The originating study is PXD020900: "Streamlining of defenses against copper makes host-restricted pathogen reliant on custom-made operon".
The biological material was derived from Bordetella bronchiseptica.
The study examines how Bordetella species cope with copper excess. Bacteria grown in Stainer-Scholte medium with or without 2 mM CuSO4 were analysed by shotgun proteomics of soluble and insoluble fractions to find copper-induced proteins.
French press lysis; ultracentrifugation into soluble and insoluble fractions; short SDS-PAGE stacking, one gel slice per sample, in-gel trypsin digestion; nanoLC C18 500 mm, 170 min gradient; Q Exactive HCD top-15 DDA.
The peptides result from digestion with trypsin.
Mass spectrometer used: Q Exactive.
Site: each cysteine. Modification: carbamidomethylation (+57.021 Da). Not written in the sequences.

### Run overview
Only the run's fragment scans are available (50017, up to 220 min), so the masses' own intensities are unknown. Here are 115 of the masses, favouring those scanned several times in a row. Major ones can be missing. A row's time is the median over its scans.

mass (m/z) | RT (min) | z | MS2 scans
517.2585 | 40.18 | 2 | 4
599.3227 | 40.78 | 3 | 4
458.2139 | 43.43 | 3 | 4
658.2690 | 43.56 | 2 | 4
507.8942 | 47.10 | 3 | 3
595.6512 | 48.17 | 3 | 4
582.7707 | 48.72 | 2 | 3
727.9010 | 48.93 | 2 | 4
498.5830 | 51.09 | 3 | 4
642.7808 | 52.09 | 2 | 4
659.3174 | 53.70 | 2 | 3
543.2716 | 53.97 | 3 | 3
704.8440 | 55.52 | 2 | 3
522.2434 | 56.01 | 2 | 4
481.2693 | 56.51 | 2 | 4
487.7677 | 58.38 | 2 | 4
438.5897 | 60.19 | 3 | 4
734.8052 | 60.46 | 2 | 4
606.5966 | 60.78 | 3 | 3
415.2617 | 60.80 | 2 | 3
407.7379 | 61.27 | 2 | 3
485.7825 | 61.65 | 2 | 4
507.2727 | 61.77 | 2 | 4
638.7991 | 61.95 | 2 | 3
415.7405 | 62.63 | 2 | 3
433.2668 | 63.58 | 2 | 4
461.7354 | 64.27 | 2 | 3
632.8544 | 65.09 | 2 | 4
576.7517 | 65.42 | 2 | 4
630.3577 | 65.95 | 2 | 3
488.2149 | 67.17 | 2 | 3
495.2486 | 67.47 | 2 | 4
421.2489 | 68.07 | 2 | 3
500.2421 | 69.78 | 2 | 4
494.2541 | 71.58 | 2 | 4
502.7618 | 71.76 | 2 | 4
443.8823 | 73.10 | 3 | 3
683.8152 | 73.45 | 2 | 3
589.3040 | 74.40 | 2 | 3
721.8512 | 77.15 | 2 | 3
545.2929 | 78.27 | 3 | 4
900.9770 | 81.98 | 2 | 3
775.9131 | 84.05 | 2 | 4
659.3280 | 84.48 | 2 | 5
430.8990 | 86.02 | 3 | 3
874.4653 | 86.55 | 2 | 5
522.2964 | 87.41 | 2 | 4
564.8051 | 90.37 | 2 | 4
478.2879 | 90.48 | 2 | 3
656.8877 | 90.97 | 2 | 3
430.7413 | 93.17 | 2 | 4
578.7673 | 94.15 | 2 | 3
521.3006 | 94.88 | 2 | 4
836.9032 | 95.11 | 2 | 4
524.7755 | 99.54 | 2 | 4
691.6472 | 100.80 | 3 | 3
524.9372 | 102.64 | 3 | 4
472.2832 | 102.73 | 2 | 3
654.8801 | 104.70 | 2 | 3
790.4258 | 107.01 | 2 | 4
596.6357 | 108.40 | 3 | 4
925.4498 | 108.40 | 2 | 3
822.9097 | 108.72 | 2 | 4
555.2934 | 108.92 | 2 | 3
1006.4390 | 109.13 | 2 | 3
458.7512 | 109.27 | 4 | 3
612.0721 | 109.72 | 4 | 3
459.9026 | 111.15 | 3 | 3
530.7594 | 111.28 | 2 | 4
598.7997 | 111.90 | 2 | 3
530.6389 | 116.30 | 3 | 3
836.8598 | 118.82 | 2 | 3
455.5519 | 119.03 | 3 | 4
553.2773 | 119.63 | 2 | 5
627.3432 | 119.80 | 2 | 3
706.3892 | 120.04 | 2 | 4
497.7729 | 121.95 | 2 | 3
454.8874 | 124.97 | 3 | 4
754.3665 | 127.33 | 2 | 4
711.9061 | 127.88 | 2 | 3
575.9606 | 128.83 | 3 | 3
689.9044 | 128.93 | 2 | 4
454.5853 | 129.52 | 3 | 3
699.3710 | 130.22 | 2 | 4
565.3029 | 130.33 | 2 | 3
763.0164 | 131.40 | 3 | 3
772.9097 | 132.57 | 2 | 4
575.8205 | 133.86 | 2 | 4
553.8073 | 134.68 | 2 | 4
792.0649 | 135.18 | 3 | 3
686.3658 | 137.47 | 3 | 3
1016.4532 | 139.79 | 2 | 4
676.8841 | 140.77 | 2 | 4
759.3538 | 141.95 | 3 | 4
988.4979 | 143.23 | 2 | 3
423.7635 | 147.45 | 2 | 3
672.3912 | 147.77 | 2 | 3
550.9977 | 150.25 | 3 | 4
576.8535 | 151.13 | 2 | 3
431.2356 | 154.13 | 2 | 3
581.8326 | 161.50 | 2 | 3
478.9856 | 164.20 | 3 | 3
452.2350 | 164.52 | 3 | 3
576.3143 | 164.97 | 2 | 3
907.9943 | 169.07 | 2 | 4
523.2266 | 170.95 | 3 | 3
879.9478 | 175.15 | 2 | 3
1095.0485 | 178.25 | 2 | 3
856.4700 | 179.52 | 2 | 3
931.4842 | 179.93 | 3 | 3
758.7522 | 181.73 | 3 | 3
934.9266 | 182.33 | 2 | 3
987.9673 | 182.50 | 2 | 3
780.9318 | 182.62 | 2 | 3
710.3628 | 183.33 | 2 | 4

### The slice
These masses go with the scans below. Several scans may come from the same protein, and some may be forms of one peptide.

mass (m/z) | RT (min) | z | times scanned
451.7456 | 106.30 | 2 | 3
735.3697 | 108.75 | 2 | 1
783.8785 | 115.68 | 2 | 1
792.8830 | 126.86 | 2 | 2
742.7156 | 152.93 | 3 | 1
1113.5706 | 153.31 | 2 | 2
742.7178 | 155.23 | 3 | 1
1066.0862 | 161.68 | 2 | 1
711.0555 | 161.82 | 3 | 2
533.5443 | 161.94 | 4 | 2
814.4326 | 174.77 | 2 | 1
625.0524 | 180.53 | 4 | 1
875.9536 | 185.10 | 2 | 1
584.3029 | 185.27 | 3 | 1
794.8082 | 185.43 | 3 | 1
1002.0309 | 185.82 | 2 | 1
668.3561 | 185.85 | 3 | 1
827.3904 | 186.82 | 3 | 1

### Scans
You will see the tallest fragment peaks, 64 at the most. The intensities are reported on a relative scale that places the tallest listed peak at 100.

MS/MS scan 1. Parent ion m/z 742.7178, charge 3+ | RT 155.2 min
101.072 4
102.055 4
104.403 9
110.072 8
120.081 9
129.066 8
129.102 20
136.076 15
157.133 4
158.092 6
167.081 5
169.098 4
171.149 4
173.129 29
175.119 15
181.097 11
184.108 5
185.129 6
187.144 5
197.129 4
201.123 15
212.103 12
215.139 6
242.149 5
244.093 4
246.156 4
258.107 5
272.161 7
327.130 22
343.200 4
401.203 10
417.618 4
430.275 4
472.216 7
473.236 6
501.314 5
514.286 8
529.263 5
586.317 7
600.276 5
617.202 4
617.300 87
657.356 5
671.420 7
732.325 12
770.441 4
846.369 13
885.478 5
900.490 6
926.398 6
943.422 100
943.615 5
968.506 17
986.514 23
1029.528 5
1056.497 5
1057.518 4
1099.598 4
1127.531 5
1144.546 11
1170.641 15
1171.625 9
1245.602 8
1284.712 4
What each peak is:
ion	m/z
GA-CO internal	101.07
imm(E)	102.06
GA internal	129.07
LA-CO internal	157.13
y_1-NH3	158.09
a_2	173.13
y_1	175.12
PN-CO internal	184.11
LA internal	185.13
TI-CO internal	187.14
TI-H2O internal	197.13
b_2	201.12
PN internal	212.10
TI internal	215.14
DGA internal	244.09
b_3	272.16
PND internal	327.13
GATI internal	343.20
b_4	401.20
y_9++	472.22
b_5	514.29
y_6-NH3	600.28
y_6	617.30
y_7	732.33
y_8	846.37
y_9-NH3	926.40
y_9	943.42
b_10-H2O	968.51
b_10	986.51
y_10	1056.50
b_11	1099.60
b_12	1170.64
Best hit: SLAELKDGATIAIPNDPSNSGR
Posterior probability: 99%
Runners-up: none found
Protein: Lipoprotein, YaeC family (L490_4343, A0ABR4RLN1)

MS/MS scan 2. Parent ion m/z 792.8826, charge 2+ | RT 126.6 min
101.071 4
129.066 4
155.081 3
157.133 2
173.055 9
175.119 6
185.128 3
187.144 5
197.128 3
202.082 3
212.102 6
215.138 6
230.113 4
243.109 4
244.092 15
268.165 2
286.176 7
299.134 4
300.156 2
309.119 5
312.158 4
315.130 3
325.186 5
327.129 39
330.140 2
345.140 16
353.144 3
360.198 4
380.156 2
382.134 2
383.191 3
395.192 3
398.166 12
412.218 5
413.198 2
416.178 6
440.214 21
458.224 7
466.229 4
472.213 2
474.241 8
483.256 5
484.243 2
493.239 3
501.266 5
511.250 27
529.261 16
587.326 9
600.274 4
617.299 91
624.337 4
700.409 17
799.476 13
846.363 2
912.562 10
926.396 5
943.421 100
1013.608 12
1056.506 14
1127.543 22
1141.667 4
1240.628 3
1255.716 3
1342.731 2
Compared with scan 1, the neutral mass is about 641.38 Da lighter. Recurring here: scan 1's y_1, y_6, y_8, y_9, y_9++ and y_10. Shifted by that mass: that scan's b_10 to 345.14 (b_4 here), b_11 to 458.22 (b_5 here), b_12 to 529.26 (b_6 here).
What each peak is:
ion	m/z
GA-CO internal	101.07
GA internal	129.07
IA-CO internal	157.13
b_2	173.06
y_1	175.12
IA internal	185.13
TI-CO internal	187.14
TI-H2O internal	197.13
SN internal	202.08
PN internal	212.10
TI internal	215.14
GAT internal	230.11
b_3	244.09
ATI-H2O internal	268.17
ATI internal	286.18
PSN internal	299.13
IPN internal	325.19
b_4-H2O	327.13
b_4	345.14
b_5-H2O	440.21
b_5	458.22
y_9++	472.21
a_6	501.27
b_6-H2O	511.25
b_6	529.26
y_6-NH3	600.27
y_6	617.30
b_7-H2O	624.34
y_8	846.36
y_9-NH3	926.40
y_9	943.42
y_10	1056.51
y_11	1127.54
y_12	1240.63
Best hit: DGATIAIPNDPSNSGR
Posterior probability: 99%
Runners-up: none found
Protein: Lipoprotein, YaeC family (L490_4343, A0ABR4RLN1)

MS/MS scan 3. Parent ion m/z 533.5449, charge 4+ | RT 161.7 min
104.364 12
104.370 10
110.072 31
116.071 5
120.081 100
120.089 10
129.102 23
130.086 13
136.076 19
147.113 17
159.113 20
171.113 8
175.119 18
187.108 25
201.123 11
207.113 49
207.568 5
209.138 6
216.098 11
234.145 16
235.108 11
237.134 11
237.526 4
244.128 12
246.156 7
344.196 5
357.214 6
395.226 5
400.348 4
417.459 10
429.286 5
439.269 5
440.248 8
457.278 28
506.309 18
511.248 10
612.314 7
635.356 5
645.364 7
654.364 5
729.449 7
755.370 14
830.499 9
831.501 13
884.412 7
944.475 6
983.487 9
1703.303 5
What each peak is:
ion	m/z
imm(H)	110.07
imm(F)	120.08
y_1-H2O	129.10
y_1-NH3	130.09
imm(Y)	136.08
y_1	147.11
VS-CO internal	159.11
GL internal	171.11
VS internal	187.11
VH-CO internal	209.14
TN internal	216.10
y_2	234.15
VH internal	237.13
SVG internal	244.13
b_3	344.20
SVGL internal	357.21
b_4-H2O	439.27
b_4-NH3	440.25
b_4	457.28
b_10++	506.31
y_5	511.25
y_7	755.37
y_8	884.41
y_9	983.49
Best hit: KTNLVSVGLVHVEPFGGYSK
Posterior probability: 90%
Runners-up: none found
Protein: Lipoprotein, YaeC family (L490_4343, A0ABR4RLN1)

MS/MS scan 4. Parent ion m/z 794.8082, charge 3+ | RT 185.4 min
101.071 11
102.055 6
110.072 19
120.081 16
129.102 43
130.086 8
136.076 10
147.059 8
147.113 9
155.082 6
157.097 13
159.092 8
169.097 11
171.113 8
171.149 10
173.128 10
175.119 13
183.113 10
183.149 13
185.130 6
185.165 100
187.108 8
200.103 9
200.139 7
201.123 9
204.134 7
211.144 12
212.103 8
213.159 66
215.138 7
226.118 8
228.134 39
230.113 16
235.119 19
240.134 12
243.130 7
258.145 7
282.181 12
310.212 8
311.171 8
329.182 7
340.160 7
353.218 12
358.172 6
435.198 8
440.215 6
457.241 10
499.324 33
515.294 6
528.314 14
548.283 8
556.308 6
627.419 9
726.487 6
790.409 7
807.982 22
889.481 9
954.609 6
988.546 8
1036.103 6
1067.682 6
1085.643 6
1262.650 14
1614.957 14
What each peak is:
ion	m/z
imm(Q)	101.07
imm(E)	102.06
imm(H)	110.07
y_1-H2O	129.10
y_1-NH3	130.09
y_1	147.11
a_2	185.17
y_2-H2O	200.14
y_2-NH3	201.12
GAT-H2O internal	212.10
b_2	213.16
VGA internal	228.13
GAT internal	230.11
PAL internal	282.18
TQV-H2O internal	311.17
TQV internal	329.18
PALA internal	353.22
GATQ internal	358.17
PHAE internal	435.20
y_5	499.32
PHAEI internal	548.28
y_6	627.42
y_7	726.49
y_15++	807.98
y_20++	1036.10
y_10	1067.68
y_21++	1085.64
y_15	1614.96
Best hit: LVVGATQVPHAEILEVVKPALAK
Posterior probability: 90%
Runners-up: none found
Protein: Lipoprotein, YaeC family (L490_4343, A0ABR4RLN1)

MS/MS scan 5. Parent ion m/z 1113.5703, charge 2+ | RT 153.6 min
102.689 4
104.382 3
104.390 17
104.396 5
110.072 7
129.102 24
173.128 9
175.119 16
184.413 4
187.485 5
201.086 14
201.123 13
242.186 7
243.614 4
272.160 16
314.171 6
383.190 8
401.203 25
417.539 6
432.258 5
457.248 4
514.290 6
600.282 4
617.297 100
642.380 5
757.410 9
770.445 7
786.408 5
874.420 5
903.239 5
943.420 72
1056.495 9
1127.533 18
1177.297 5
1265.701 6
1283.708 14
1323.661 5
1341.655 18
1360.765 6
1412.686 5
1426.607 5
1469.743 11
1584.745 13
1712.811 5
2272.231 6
Same neutral mass as scan 1, in a different charge state, but 2 min earlier. Shared peaks include scan 1's b_2, b_3, b_4, b_5, y_1, y_6, y_9 and y_10.
What each peak is:
ion	m/z
a_2	173.13
y_1	175.12
AE internal	201.09
b_2	201.12
LK internal	242.19
b_3	272.16
LAE internal	314.17
b_4-H2O	383.19
b_4	401.20
b_5	514.29
y_6-NH3	600.28
y_6	617.30
b_6	642.38
b_7	757.41
y_9	943.42
y_10	1056.50
y_11	1127.53
b_13-H2O	1265.70
b_13	1283.71
y_13-H2O	1323.66
y_13	1341.66
y_14	1412.69
y_15	1469.74
y_16	1584.75
Best hit: SLAELKDGATIAIPNDPSNSGR
Posterior probability: 99%
Runners-up: none found
Protein: Lipoprotein, YaeC family (L490_4343, A0ABR4RLN1)

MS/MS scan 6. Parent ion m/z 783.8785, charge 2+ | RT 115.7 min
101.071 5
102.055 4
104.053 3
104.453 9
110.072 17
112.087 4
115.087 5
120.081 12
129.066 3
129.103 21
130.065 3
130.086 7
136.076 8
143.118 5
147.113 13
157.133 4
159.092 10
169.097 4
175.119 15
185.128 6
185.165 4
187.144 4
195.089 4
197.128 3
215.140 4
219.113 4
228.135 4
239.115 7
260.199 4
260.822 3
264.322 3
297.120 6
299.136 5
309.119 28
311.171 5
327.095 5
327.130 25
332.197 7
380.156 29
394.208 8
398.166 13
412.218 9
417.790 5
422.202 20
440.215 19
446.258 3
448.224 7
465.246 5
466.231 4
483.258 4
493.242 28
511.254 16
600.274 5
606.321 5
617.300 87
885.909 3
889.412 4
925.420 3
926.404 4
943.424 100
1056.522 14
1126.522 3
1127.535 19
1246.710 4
What each peak is:
ion	m/z
GA-CO internal	101.07
imm(R-NH3)	112.09
GA internal	129.07
IA-CO internal	157.13
y_1	175.12
IA internal	185.13
TI-CO internal	187.14
TI-H2O internal	197.13
TI internal	215.14
a_4	299.14
b_4-H2O	309.12
b_4	327.13
a_5	412.22
b_5-H2O	422.20
b_5	440.22
a_6	483.26
b_6-H2O	493.24
b_6	511.25
y_6-NH3	600.27
b_7-H2O	606.32
y_6	617.30
y_9-H2O	925.42
y_9-NH3	926.40
y_9	943.42
y_10	1056.52
y_11	1127.54
Best hit: D(-h2o)GATIAIPNDPSNSGR
Posterior probability: 35%
Runners-up: none found
Protein: Lipoprotein, YaeC family (L490_4343, A0ABR4RLN1), if the peptide is right

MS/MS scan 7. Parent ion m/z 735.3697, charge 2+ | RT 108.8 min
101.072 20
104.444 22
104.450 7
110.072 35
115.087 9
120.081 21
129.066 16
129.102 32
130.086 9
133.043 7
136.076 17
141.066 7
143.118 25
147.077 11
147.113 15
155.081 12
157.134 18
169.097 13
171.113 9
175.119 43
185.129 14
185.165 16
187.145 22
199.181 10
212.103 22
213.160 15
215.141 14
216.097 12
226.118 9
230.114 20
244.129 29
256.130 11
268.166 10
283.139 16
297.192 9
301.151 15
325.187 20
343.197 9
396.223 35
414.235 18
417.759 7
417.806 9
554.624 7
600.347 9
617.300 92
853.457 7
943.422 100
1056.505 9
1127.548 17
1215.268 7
Against scan 2, this peptide measures about 115.03 Da lighter. Shared peaks include scan 2's y_1, y_6, y_9, y_10 and y_11. Shifted by that mass: that scan's b_3 to 129.07 (b_2 here), b_4 to 230.11 (b_3 here), b_5 to 343.20 (b_4 here), b_6 to 414.24 (b_5 here).
What each peak is:
ion	m/z
a_2	101.07
b_2	129.07
IA-CO internal	157.13
y_1	175.12
IA internal	185.13
TI-CO internal	187.15
b_3-H2O	212.10
TI internal	215.14
b_3	230.11
b_4-H2O	325.19
b_4	343.20
b_5-H2O	396.22
b_5	414.24
y_6	617.30
y_9	943.42
y_10	1056.51
y_11	1127.55
Best hit: GATIAIPNDPSNSGR
Posterior probability: 99%
Runners-up: none found
Protein: Lipoprotein, YaeC family (L490_4343, A0ABR4RLN1)

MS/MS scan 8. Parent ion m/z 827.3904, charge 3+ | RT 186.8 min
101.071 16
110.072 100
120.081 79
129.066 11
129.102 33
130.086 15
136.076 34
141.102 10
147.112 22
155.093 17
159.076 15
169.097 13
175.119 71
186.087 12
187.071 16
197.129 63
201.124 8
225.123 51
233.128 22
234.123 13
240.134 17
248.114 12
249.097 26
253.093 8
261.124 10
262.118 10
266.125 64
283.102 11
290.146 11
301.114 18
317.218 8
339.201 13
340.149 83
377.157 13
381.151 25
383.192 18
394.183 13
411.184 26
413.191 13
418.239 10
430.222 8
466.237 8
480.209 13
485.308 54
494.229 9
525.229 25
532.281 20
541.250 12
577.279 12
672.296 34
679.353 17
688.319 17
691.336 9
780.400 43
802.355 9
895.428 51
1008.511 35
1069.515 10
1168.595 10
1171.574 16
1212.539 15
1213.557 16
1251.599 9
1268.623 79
What each peak is:
ion	m/z
imm(Q)	101.07
imm(H)	110.07
imm(F)	120.08
imm(Y)	136.08
DA-CO internal	159.08
y_1	175.12
AN internal	186.09
DA internal	187.07
a_2	197.13
b_2	225.12
PY-CO internal	233.13
NF-CO internal	234.12
PY internal	261.12
NF internal	262.12
y_2	290.15
DAN internal	301.11
b_3	340.15
a_4	383.19
QHQ internal	394.18
b_4	411.18
FQH internal	413.19
y_3	418.24
b_5	525.23
y_4	532.28
FQHQ internal	541.25
y_9-H2O++	577.28
b_6	672.30
y_5	679.35
y_6	780.40
y_7	895.43
y_8	1008.51
y_9	1171.57
b_10	1212.54
y_10-NH3	1251.60
y_10	1268.62
Best hit: (pyro)-QLDANFFQHQPYLDTFNKDR
Posterior probability: 99%
Runners-up: none found
Protein: Lipoprotein, YaeC family (L490_4343, A0ABR4RLN1)
Probable co-eluting peptide: AGHDLTVFDLVPAAVK [z=2] - b_2 129.07, y_1 147.11, b_3 266.13, y_3 317.22, b_4 381.15, y_5 485.31, b_11 1168.60

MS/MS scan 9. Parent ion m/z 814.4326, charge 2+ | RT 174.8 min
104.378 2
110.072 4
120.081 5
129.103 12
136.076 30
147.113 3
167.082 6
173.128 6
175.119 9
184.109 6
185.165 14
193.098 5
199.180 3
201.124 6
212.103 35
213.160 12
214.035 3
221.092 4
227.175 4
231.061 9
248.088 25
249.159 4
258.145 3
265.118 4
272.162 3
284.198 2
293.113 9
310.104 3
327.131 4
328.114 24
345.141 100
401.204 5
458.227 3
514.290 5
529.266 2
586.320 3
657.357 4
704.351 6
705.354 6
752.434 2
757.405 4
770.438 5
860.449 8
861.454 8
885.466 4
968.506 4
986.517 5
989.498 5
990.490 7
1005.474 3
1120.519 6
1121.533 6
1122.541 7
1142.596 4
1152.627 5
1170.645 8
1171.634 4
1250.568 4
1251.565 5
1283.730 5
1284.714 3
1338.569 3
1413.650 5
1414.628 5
Against scan 5, the neutral mass is about 598.28 Da lighter. Recurring here: scan 5's b_2, b_3, b_4, b_5, b_7 and b_13. Shifted by that mass: that scan's y_9 to 345.14 (y_3 here), y_10 to 458.23 (y_4 here), y_11 to 529.27 (y_5 here).
What each peak is:
ion	m/z
a_2	173.13
PN-CO internal	184.11
b_2	201.12
PN internal	212.10
y_2-NH3	231.06
y_2	248.09
b_3	272.16
y_3-H2O	327.13
y_3-NH3	328.11
y_3	345.14
b_4	401.20
y_4	458.23
b_5	514.29
y_5	529.27
y_14-H2O++	705.35
b_7	757.41
b_9	885.47
b_10-H2O	968.51
b_10	986.52
b_12-H2O	1152.63
b_12	1170.65
b_13	1283.73
Best hit: SLAELKDGATIAIPND
Posterior probability: 99%
Runners-up: none found
Protein: Lipoprotein, YaeC family (L490_4343, A0ABR4RLN1)

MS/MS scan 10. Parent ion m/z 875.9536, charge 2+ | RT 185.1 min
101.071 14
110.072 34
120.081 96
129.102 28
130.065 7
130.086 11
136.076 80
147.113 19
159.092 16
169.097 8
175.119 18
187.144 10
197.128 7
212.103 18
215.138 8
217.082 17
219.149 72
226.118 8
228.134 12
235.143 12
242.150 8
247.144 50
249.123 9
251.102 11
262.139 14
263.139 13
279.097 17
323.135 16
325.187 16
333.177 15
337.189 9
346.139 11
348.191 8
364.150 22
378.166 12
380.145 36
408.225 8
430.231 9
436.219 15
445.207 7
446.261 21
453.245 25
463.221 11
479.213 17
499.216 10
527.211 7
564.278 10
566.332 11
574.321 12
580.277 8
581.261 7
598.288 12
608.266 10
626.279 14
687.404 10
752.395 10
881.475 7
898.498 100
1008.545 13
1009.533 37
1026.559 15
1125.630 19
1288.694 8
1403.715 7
What each peak is:
ion	m/z
imm(Q)	101.07
imm(F)	120.08
y_1-H2O	129.10
y_1-NH3	130.09
imm(Y)	136.08
y_1	147.11
PN internal	212.10
TD internal	217.08
a_2	219.15
QP internal	226.12
VQ internal	228.13
YV-CO internal	235.14
LQ internal	242.15
b_2	247.14
FT internal	249.12
DY-CO internal	251.10
y_2	262.14
YV internal	263.14
DY internal	279.10
VQP internal	325.19
y_3	333.18
FTD-H2O internal	346.14
b_3	348.19
FTD internal	364.15
DYV internal	378.17
TDY internal	380.15
b_4-H2O	445.21
y_4	446.26
QPNL internal	453.25
b_4	463.22
TDYV internal	479.21
FTDY internal	527.21
PNLQL internal	566.33
y_5	574.32
a_5	598.29
b_5-H2O	608.27
b_5	626.28
y_6	687.40
y_8-NH3	881.48
y_8	898.50
y_9-H2O	1008.55
y_9-NH3	1009.53
y_9	1026.56
y_10	1125.63
y_11	1288.69
y_12	1403.72
Best hit: VFTDYVQPNLQLADK
Posterior probability: 99%
Runners-up: none found
Protein: Lipoprotein, YaeC family (L490_4343, A0ABR4RLN1)

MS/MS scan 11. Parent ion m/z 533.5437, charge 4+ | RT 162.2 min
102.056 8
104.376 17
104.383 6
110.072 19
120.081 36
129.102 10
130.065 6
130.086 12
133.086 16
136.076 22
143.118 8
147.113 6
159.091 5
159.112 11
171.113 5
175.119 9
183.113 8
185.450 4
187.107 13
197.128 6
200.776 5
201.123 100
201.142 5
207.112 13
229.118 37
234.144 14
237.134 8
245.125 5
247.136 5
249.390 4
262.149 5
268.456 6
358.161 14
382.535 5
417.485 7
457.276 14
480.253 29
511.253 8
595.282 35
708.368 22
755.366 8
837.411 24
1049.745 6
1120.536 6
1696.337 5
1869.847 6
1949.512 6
Same precursor as scan 3. Recurring here: scan 3's b_4, y_1, y_2, y_5 and y_7.
What each peak is:
ion	m/z
imm(E)	102.06
imm(H)	110.07
imm(F)	120.08
y_1-H2O	129.10
y_1-NH3	130.09
imm(Y)	136.08
y_1	147.11
y_2	234.14
b_4	457.28
y_5	511.25
y_7	755.37
y_10	1120.54
Best hit: KTNLVSVGLVHVEPFGGYSK
Posterior probability: 90%
Runners-up: none found
Protein: Lipoprotein, YaeC family (L490_4343, A0ABR4RLN1)
Probable co-eluting peptide: DLEIDAFSR [z=2] - y_1 175.12, b_2 229.12, y_2 262.15, b_3 358.16, y_4 480.25, y_5 595.28, y_6 708.37, y_7 837.41

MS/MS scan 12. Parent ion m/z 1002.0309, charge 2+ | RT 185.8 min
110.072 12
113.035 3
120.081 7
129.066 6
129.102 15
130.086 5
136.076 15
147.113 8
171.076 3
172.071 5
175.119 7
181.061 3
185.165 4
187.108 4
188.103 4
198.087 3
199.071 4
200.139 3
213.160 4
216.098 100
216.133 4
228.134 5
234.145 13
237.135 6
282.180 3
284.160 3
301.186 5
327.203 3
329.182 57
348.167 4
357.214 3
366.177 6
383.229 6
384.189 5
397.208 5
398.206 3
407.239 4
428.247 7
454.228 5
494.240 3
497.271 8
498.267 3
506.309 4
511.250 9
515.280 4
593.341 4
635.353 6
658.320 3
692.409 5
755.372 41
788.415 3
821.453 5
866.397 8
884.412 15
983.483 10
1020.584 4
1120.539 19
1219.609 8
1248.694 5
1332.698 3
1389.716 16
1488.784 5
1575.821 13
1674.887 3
Against scan 11, the neutral mass is about 128.10 Da lighter. The peaks in common include scan 11's y_1, y_2, y_5, y_7 and y_10. Shifted by that mass: scan 11's b_4 to 329.18 (b_3 here).
What each peak is:
ion	m/z
imm(H)	110.07
imm(F)	120.08
y_1-H2O	129.10
y_1-NH3	130.09
imm(Y)	136.08
y_1	147.11
LV-CO internal	185.17
VS internal	187.11
a_2	188.10
b_2-H2O	198.09
b_2-NH3	199.07
NL-CO internal	200.14
LV internal	213.16
b_2	216.10
y_2-H2O	216.13
NL internal	228.13
y_2	234.15
VH internal	237.14
a_3	301.19
NLV internal	327.20
b_3	329.18
HVE-H2O internal	348.17
SVGL internal	357.21
HVE internal	366.18
y_3	397.21
GLVH internal	407.24
b_4	428.25
y_4	454.23
b_5-H2O	497.27
y_5	511.25
b_5	515.28
y_6	658.32
y_7	755.37
y_15++	788.42
y_8-H2O	866.40
y_8	884.41
y_9	983.48
b_10	1020.58
y_10	1120.54
y_11	1219.61
b_12	1248.69
y_12	1332.70
y_13	1389.72
y_14	1488.78
y_15	1575.82
y_16	1674.89
Best hit: TNLVSVGLVHVEPFGGYSK
Posterior probability: 99%
Runners-up: none found
Protein: Lipoprotein, YaeC family (L490_4343, A0ABR4RLN1)

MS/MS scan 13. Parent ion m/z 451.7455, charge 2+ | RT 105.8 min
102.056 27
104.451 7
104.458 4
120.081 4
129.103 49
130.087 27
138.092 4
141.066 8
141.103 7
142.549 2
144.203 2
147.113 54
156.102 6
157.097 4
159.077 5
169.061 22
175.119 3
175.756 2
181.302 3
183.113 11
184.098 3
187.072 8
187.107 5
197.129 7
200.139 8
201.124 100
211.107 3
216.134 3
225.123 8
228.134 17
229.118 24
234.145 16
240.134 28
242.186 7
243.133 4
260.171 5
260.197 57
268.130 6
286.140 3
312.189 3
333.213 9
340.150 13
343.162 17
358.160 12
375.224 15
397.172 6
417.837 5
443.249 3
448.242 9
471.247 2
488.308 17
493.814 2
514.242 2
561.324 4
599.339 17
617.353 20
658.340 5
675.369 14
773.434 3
What each peak is:
ion	m/z
a_1	102.06
y_1-H2O	129.10
y_1-NH3	130.09
y_1	147.11
a_2	159.08
b_2-H2O	169.06
b_2	187.07
y_2-H2O	242.19
y_2	260.20
b_3-H2O	268.13
b_3	286.14
ELD-H2O internal	340.15
ELD internal	358.16
y_3	375.22
b_4-H2O	397.17
ELDI internal	471.25
y_4	488.31
y_5-H2O	599.34
y_5	617.35
y_7	773.43
Best hit: EGVELDIK
Posterior probability: 99%
Runners-up: none found
Protein: Lipoprotein, YaeC family (L490_4343, A0ABR4RLN1)
Probable co-eluting peptide: DLNLDVSK [z=2] - b_2 229.12, y_2 234.15, y_3 333.21, b_3 343.16, y_4 448.24, y_5 561.32, y_6 675.37

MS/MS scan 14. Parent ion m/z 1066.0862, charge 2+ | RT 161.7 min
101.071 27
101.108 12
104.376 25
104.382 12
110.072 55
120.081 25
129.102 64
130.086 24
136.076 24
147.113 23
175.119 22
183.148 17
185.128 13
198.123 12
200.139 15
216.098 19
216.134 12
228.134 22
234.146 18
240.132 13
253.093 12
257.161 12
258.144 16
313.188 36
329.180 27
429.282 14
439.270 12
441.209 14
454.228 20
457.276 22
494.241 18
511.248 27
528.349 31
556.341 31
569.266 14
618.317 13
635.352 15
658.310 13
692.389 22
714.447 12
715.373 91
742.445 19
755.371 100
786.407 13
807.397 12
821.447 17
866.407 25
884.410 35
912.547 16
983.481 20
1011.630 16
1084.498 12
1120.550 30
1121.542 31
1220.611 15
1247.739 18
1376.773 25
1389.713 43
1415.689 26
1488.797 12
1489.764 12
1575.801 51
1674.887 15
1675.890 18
The same neutral mass as scan 3, at another charge and at about the same time. The peaks in common include scan 3's b_4, y_1, y_2, y_5, y_7, y_8 and y_9.
What each peak is:
ion	m/z
a_1	101.11
imm(H)	110.07
imm(F)	120.08
y_1-H2O	129.10
y_1-NH3	130.09
imm(Y)	136.08
y_1	147.11
NL-CO internal	200.14
TN internal	216.10
y_2-H2O	216.13
NL internal	228.13
y_2	234.15
TNL internal	329.18
a_4	429.28
b_4-H2O	439.27
y_4	454.23
b_4	457.28
y_5	511.25
a_5	528.35
b_5	556.34
y_6	658.31
a_7	714.45
b_7	742.45
y_7	755.37
y_8-H2O	866.41
y_8	884.41
b_9	912.55
y_9	983.48
b_10	1011.63
y_10	1120.55
b_12	1247.74
b_13	1376.77
y_13	1389.71
y_14	1488.80
y_15	1575.80
y_16	1674.89
y_16 13C	1675.89
Best hit: KTNLVSVGLVHVEPFGGYSK
Posterior probability: 99%
Runners-up: none found
Protein: Lipoprotein, YaeC family (L490_4343, A0ABR4RLN1)

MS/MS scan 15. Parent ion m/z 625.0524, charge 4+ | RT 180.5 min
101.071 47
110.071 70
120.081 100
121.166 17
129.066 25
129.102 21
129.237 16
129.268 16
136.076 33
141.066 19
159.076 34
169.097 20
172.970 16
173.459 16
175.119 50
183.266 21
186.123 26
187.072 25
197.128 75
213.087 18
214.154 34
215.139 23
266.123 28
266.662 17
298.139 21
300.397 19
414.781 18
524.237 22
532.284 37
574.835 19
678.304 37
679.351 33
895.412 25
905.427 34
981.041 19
Against scan 8, this peptide measures about 17.03 Da heavier. The peaks in common include scan 8's y_1, y_4, y_5 and y_7.
What each peak is:
ion	m/z
a_1	101.07
imm(H)	110.07
imm(F)	120.08
imm(Y)	136.08
DA-CO internal	159.08
y_1	175.12
DA internal	187.07
a_2	214.15
QH internal	266.12
b_5-H2O	524.24
y_4	532.28
y_5	679.35
y_7	895.41
Best hit: QLDANFFQHQPYLDTFNKDR
Posterior probability: 60%
Runners-up: none found
Protein: Lipoprotein, YaeC family (L490_4343, A0ABR4RLN1), if the peptide is right

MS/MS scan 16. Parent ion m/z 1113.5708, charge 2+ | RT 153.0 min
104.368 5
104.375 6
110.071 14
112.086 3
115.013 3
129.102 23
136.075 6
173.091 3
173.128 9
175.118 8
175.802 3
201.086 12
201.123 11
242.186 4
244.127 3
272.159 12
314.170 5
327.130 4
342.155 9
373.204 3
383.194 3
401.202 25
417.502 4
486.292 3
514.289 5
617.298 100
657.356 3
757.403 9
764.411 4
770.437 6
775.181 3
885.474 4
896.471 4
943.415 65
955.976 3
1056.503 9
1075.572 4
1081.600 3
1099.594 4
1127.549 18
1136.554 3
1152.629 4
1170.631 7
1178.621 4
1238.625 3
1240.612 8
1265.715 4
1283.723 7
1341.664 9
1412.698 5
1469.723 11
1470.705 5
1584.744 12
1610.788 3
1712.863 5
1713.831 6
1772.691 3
Same precursor as scan 5. The peaks in common include scan 5's y_6, y_9, y_10, y_11, y_13, y_14, y_15 and y_16.
What each peak is:
ion	m/z
imm(R-NH3)	112.09
AT internal	173.09
a_2	173.13
y_1	175.12
AE internal	201.09
b_2	201.12
LK internal	242.19
KD internal	244.13
b_3	272.16
LAE internal	314.17
PND internal	327.13
a_4	373.20
b_4-H2O	383.19
b_4	401.20
a_5	486.29
b_5	514.29
y_6	617.30
b_7	757.40
b_9	885.47
y_9	943.42
y_10	1056.50
b_11-H2O	1081.60
b_11	1099.59
y_11	1127.55
b_12-H2O	1152.63
b_12	1170.63
y_12	1240.61
b_13-H2O	1265.72
b_13	1283.72
y_13	1341.66
y_14	1412.70
y_15	1469.72
y_16	1584.74
y_17	1712.86
Best hit: SLAELKDGATIAIPNDPSNSGR
Posterior probability: 99%
Runners-up: none found
Protein: Lipoprotein, YaeC family (L490_4343, A0ABR4RLN1)

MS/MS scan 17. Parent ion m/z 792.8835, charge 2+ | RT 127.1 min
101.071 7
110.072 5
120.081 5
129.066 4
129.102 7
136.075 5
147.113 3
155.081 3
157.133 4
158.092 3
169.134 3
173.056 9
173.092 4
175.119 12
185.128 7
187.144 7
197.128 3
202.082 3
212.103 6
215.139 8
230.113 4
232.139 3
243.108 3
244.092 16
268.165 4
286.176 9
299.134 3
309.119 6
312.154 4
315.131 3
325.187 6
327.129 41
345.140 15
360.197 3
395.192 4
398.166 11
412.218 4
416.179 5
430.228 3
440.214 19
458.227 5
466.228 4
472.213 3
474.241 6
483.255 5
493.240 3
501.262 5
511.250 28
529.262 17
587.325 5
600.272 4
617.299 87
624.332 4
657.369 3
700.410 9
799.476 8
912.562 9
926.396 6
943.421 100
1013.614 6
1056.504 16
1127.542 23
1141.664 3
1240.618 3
The same precursor as scan 2. Shared peaks include scan 2's b_6, y_1, y_6, y_9, y_9++, y_10, y_11 and y_12.
What each peak is:
ion	m/z
GA-CO internal	101.07
GA internal	129.07
AT-H2O internal	155.08
IA-CO internal	157.13
y_1-NH3	158.09
b_2	173.06
AT internal	173.09
y_1	175.12
IA internal	185.13
TI-CO internal	187.14
TI-H2O internal	197.13
SN internal	202.08
PN internal	212.10
TI internal	215.14
GAT internal	230.11
y_2	232.14
b_3	244.09
ATI-H2O internal	268.17
ATI internal	286.18
PSN internal	299.13
IPN internal	325.19
b_4-H2O	327.13
b_4	345.14
a_5	430.23
b_5-H2O	440.21
b_5	458.23
y_9++	472.21
a_6	501.26
b_6-H2O	511.25
b_6	529.26
y_6-NH3	600.27
y_6	617.30
b_7-H2O	624.33
y_9-NH3	926.40
y_9	943.42
y_10	1056.50
y_11	1127.54
y_12	1240.62
Best hit: DGATIAIPNDPSNSGR
Posterior probability: 99%
Runners-up: none found
Protein: Lipoprotein, YaeC family (L490_4343, A0ABR4RLN1)

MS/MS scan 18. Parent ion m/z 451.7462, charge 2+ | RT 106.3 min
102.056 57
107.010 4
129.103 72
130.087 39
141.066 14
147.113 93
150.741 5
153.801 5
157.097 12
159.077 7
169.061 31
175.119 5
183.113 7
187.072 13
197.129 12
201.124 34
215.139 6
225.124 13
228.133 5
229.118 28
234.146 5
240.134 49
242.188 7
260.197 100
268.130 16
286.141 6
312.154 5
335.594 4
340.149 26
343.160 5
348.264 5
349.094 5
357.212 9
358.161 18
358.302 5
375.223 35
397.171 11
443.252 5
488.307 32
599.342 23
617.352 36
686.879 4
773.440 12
Same precursor as scan 13. Recurring here: scan 13's b_2, b_3, y_1, y_2, y_3, y_4, y_5 and y_7.
What each peak is:
ion	m/z
a_1	102.06
y_1-H2O	129.10
y_1-NH3	130.09
y_1	147.11
GV internal	157.10
a_2	159.08
b_2-H2O	169.06
b_2	187.07
VE-CO internal	201.12
VE internal	229.12
y_2-H2O	242.19
y_2	260.20
b_3-H2O	268.13
b_3	286.14
ELD-H2O internal	340.15
y_3-H2O	357.21
ELD internal	358.16
y_3	375.22
b_4-H2O	397.17
y_4	488.31
y_5-H2O	599.34
y_5	617.35
y_7	773.44
Best hit: EGVELDIK
Posterior probability: 99%
Runners-up: none found
Protein: Lipoprotein, YaeC family (L490_4343, A0ABR4RLN1)

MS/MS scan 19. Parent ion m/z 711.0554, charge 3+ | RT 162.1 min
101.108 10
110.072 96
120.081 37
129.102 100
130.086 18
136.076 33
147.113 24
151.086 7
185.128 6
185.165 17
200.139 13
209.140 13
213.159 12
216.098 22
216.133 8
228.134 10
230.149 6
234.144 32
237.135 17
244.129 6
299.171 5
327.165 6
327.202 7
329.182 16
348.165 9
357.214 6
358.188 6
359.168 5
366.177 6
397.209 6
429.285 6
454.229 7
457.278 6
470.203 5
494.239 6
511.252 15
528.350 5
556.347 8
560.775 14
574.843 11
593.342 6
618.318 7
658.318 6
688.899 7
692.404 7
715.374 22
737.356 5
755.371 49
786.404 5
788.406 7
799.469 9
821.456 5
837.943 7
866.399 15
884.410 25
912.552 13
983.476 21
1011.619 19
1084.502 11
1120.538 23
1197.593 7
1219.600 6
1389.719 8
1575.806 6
The same neutral mass as scan 11, in a different charge state and at about the same time. Recurring here: scan 11's b_4, y_1, y_2, y_5, y_7 and y_10.
What each peak is:
ion	m/z
a_1	101.11
imm(H)	110.07
imm(F)	120.08
y_1-H2O	129.10
y_1-NH3	130.09
imm(Y)	136.08
y_1	147.11
LV-CO internal	185.17
NL-CO internal	200.14
VH-CO internal	209.14
LV internal	213.16
TN internal	216.10
y_2-H2O	216.13
NL internal	228.13
b_2	230.15
y_2	234.14
VH internal	237.14
SVG internal	244.13
b_3-NH3	327.17
NLV internal	327.20
TNL internal	329.18
HVE-H2O internal	348.17
SVGL internal	357.21
HVE internal	366.18
y_3	397.21
a_4	429.29
y_4	454.23
b_4	457.28
y_5	511.25
a_5	528.35
b_5	556.35
y_10++	560.78
b_11++	574.84
y_6	658.32
b_13++	688.90
y_7-H2O	737.36
y_7	755.37
y_15++	788.41
b_8	799.47
y_16++	837.94
y_8-H2O	866.40
y_8	884.41
b_9	912.55
y_9	983.48
b_10	1011.62
y_10	1120.54
y_11	1219.60
y_13	1389.72
y_15	1575.81
Best hit: KTNLVSVGLVHVEPFGGYSK
Posterior probability: 99%
Runners-up: none found
Protein: Lipoprotein, YaeC family (L490_4343, A0ABR4RLN1)

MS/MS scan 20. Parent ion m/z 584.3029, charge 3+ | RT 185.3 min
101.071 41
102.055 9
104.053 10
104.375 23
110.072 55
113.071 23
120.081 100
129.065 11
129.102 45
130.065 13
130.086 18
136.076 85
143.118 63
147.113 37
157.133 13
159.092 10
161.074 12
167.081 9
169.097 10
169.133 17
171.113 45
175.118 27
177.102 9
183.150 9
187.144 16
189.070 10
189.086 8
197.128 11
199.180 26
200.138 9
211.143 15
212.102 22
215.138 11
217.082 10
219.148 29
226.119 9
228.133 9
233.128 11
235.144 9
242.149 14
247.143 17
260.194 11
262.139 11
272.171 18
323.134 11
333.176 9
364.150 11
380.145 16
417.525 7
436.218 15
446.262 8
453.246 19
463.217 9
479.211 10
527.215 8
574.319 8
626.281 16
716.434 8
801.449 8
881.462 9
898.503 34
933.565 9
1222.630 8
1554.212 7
The same neutral mass as scan 10, at another charge and at about the same time. The peaks in common include that scan's b_4, b_5, y_1, y_2, y_3, y_4, y_5 and y_8.
What each peak is:
ion	m/z
imm(Q)	101.07
imm(F)	120.08
y_1-H2O	129.10
y_1-NH3	130.09
imm(Y)	136.08
y_1	147.11
a_2	219.15
b_2	247.14
y_2	262.14
y_3	333.18
FTD internal	364.15
TDY internal	380.15
y_4	446.26
QPNL internal	453.25
b_4	463.22
TDYV internal	479.21
FTDY internal	527.22
y_5	574.32
b_5	626.28
y_7	801.45
y_8-NH3	881.46
y_8	898.50
Best hit: VFTDYVQPNLQLADK
Posterior probability: 99%
Runners-up: none found
Protein: Lipoprotein, YaeC family (L490_4343, A0ABR4RLN1)

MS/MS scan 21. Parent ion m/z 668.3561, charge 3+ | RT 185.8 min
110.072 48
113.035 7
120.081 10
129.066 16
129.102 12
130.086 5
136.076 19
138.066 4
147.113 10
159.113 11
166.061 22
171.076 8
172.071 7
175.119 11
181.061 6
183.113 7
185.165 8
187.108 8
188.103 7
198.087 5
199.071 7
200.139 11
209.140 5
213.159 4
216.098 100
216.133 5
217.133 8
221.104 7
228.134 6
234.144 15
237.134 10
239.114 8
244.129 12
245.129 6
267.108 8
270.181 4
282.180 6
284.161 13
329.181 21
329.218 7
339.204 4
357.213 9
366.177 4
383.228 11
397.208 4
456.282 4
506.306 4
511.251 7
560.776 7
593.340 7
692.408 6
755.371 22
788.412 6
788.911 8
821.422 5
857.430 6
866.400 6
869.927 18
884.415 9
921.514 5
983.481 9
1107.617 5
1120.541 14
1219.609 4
The same neutral mass as scan 12, in a different charge state and at about the same time. Recurring here: that scan's y_3, y_5, y_7, y_8, y_9, y_10, y_11 and y_15++.
What each peak is:
ion	m/z
imm(H)	110.07
imm(F)	120.08
y_1-H2O	129.10
y_1-NH3	130.09
imm(Y)	136.08
y_1	147.11
VS-CO internal	159.11
LV-CO internal	185.17
VS internal	187.11
a_2	188.10
b_2-H2O	198.09
b_2-NH3	199.07
NL-CO internal	200.14
VH-CO internal	209.14
LV internal	213.16
b_2	216.10
y_2-H2O	216.13
PF-CO internal	217.13
NL internal	228.13
y_2	234.14
VH internal	237.13
SVG internal	244.13
PF internal	245.13
VGL internal	270.18
b_3	329.18
SVGL internal	357.21
HVE internal	366.18
y_3	397.21
y_5	511.25
y_10++	560.78
y_7	755.37
y_15++	788.41
y_15++ 13C	788.91
y_8-H2O	866.40
y_8	884.42
y_9	983.48
y_10	1120.54
y_11	1219.61
Best hit: TNLVSVGLVHVEPFGGYSK
Posterior probability: 99%
Runners-up: none found
Protein: Lipoprotein, YaeC family (L490_4343, A0ABR4RLN1)

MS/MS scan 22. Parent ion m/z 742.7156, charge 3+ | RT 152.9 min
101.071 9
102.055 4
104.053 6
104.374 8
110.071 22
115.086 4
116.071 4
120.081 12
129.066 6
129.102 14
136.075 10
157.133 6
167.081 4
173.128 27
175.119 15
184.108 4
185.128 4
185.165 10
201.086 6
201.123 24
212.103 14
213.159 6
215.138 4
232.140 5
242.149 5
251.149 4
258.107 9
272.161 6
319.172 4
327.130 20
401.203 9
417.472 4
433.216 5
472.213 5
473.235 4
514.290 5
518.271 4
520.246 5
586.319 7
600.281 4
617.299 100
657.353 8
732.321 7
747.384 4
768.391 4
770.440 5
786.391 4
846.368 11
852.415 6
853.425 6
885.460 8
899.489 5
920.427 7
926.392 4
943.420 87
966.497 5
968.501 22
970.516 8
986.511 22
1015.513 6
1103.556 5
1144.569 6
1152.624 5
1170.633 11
Same neutral mass as scan 5, at another charge. The peaks in common include scan 5's b_2, b_3, b_4, b_5, y_1, y_6 and y_9.
What each peak is:
ion	m/z
GA-CO internal	101.07
imm(E)	102.06
GA internal	129.07
LA-CO internal	157.13
a_2	173.13
y_1	175.12
PN-CO internal	184.11
LA internal	185.13
AE internal	201.09
b_2	201.12
PN internal	212.10
TI internal	215.14
y_2	232.14
b_3	272.16
y_3	319.17
PND internal	327.13
b_4	401.20
y_4	433.22
y_9++	472.21
b_5	514.29
y_5	520.25
y_6	617.30
y_7	732.32
y_8	846.37
b_9	885.46
y_9-NH3	926.39
y_9	943.42
b_10-H2O	968.50
b_10	986.51
b_12-H2O	1152.62
b_12	1170.63
Best hit: SLAELKDGATIAIPNDPSNSGR
Posterior probability: 99%
Runners-up: none found
Protein: Lipoprotein, YaeC family (L490_4343, A0ABR4RLN1)

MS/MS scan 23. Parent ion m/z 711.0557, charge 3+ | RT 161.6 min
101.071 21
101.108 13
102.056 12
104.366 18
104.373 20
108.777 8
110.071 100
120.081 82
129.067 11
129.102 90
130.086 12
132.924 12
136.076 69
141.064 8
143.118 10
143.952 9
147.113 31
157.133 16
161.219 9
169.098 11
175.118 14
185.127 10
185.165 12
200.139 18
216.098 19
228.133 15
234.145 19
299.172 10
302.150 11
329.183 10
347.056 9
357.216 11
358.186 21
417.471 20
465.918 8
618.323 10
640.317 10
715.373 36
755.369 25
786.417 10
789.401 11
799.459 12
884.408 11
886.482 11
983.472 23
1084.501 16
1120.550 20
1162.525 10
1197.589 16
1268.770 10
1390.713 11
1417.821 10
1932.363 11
Same neutral mass as scan 11, at another charge. Shared peaks include scan 11's y_1, y_2, y_7 and y_10.
What each peak is:
ion	m/z
a_1	101.11
imm(E)	102.06
imm(H)	110.07
imm(F)	120.08
y_1-H2O	129.10
y_1-NH3	130.09
imm(Y)	136.08
y_1	147.11
NL-CO internal	200.14
TN internal	216.10
NL internal	228.13
y_2	234.15
PFG internal	302.15
TNL internal	329.18
y_6-H2O	640.32
y_7	755.37
b_8	799.46
y_8	884.41
y_9	983.47
y_10	1120.55
Best hit: KTNLVSVGLVHVEPFGGYSK
Posterior probability: 90%
Runners-up: none found
Protein: Lipoprotein, YaeC family (L490_4343, A0ABR4RLN1)

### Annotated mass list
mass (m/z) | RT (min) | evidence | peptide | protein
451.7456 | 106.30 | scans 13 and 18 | EGVELDIK | Lipoprotein, YaeC family (A0ABR4RLN1)
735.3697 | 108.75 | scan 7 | GATIAIPNDPSNSGR | Lipoprotein, YaeC family (A0ABR4RLN1)
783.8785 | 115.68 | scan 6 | D(-h2o)GATIAIPNDPSNSGR (only a guess) | Lipoprotein, YaeC family (A0ABR4RLN1), if the peptide is right
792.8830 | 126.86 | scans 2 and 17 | DGATIAIPNDPSNSGR | Lipoprotein, YaeC family (A0ABR4RLN1)
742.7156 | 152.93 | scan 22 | SLAELKDGATIAIPNDPSNSGR | Lipoprotein, YaeC family (A0ABR4RLN1)
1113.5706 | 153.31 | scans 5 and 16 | SLAELKDGATIAIPNDPSNSGR | Lipoprotein, YaeC family (A0ABR4RLN1)
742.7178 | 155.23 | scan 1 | SLAELKDGATIAIPNDPSNSGR | Lipoprotein, YaeC family (A0ABR4RLN1)
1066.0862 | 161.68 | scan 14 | KTNLVSVGLVHVEPFGGYSK | Lipoprotein, YaeC family (A0ABR4RLN1)
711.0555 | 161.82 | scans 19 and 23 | KTNLVSVGLVHVEPFGGYSK | Lipoprotein, YaeC family (A0ABR4RLN1)
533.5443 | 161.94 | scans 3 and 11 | KTNLVSVGLVHVEPFGGYSK | Lipoprotein, YaeC family (A0ABR4RLN1)
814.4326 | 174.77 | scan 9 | SLAELKDGATIAIPND | Lipoprotein, YaeC family (A0ABR4RLN1)
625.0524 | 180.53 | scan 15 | QLDANFFQHQPYLDTFNKDR (uncertain) | Lipoprotein, YaeC family (A0ABR4RLN1), if the peptide is right
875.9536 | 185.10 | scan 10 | VFTDYVQPNLQLADK | Lipoprotein, YaeC family (A0ABR4RLN1)
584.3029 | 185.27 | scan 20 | VFTDYVQPNLQLADK | Lipoprotein, YaeC family (A0ABR4RLN1)
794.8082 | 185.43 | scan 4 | LVVGATQVPHAEILEVVKPALAK | Lipoprotein, YaeC family (A0ABR4RLN1)
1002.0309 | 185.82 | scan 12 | TNLVSVGLVHVEPFGGYSK | Lipoprotein, YaeC family (A0ABR4RLN1)
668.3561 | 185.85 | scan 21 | TNLVSVGLVHVEPFGGYSK | Lipoprotein, YaeC family (A0ABR4RLN1)
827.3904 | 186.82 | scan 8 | (pyro)-QLDANFFQHQPYLDTFNKDR | Lipoprotein, YaeC family (A0ABR4RLN1)

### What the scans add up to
- Scans 1, 2, 3, 4, 5, 7, 8, 9, 10, 11, 12, 13, 14, 16, 17, 18, 19, 20, 21, 22 and 23: 10 peptides of Lipoprotein, YaeC family (L490_4343, A0ABR4RLN1). These scans cover residues 25-110 and 114-135 of its 260 residues. Scans 6 and 15 may belong here too.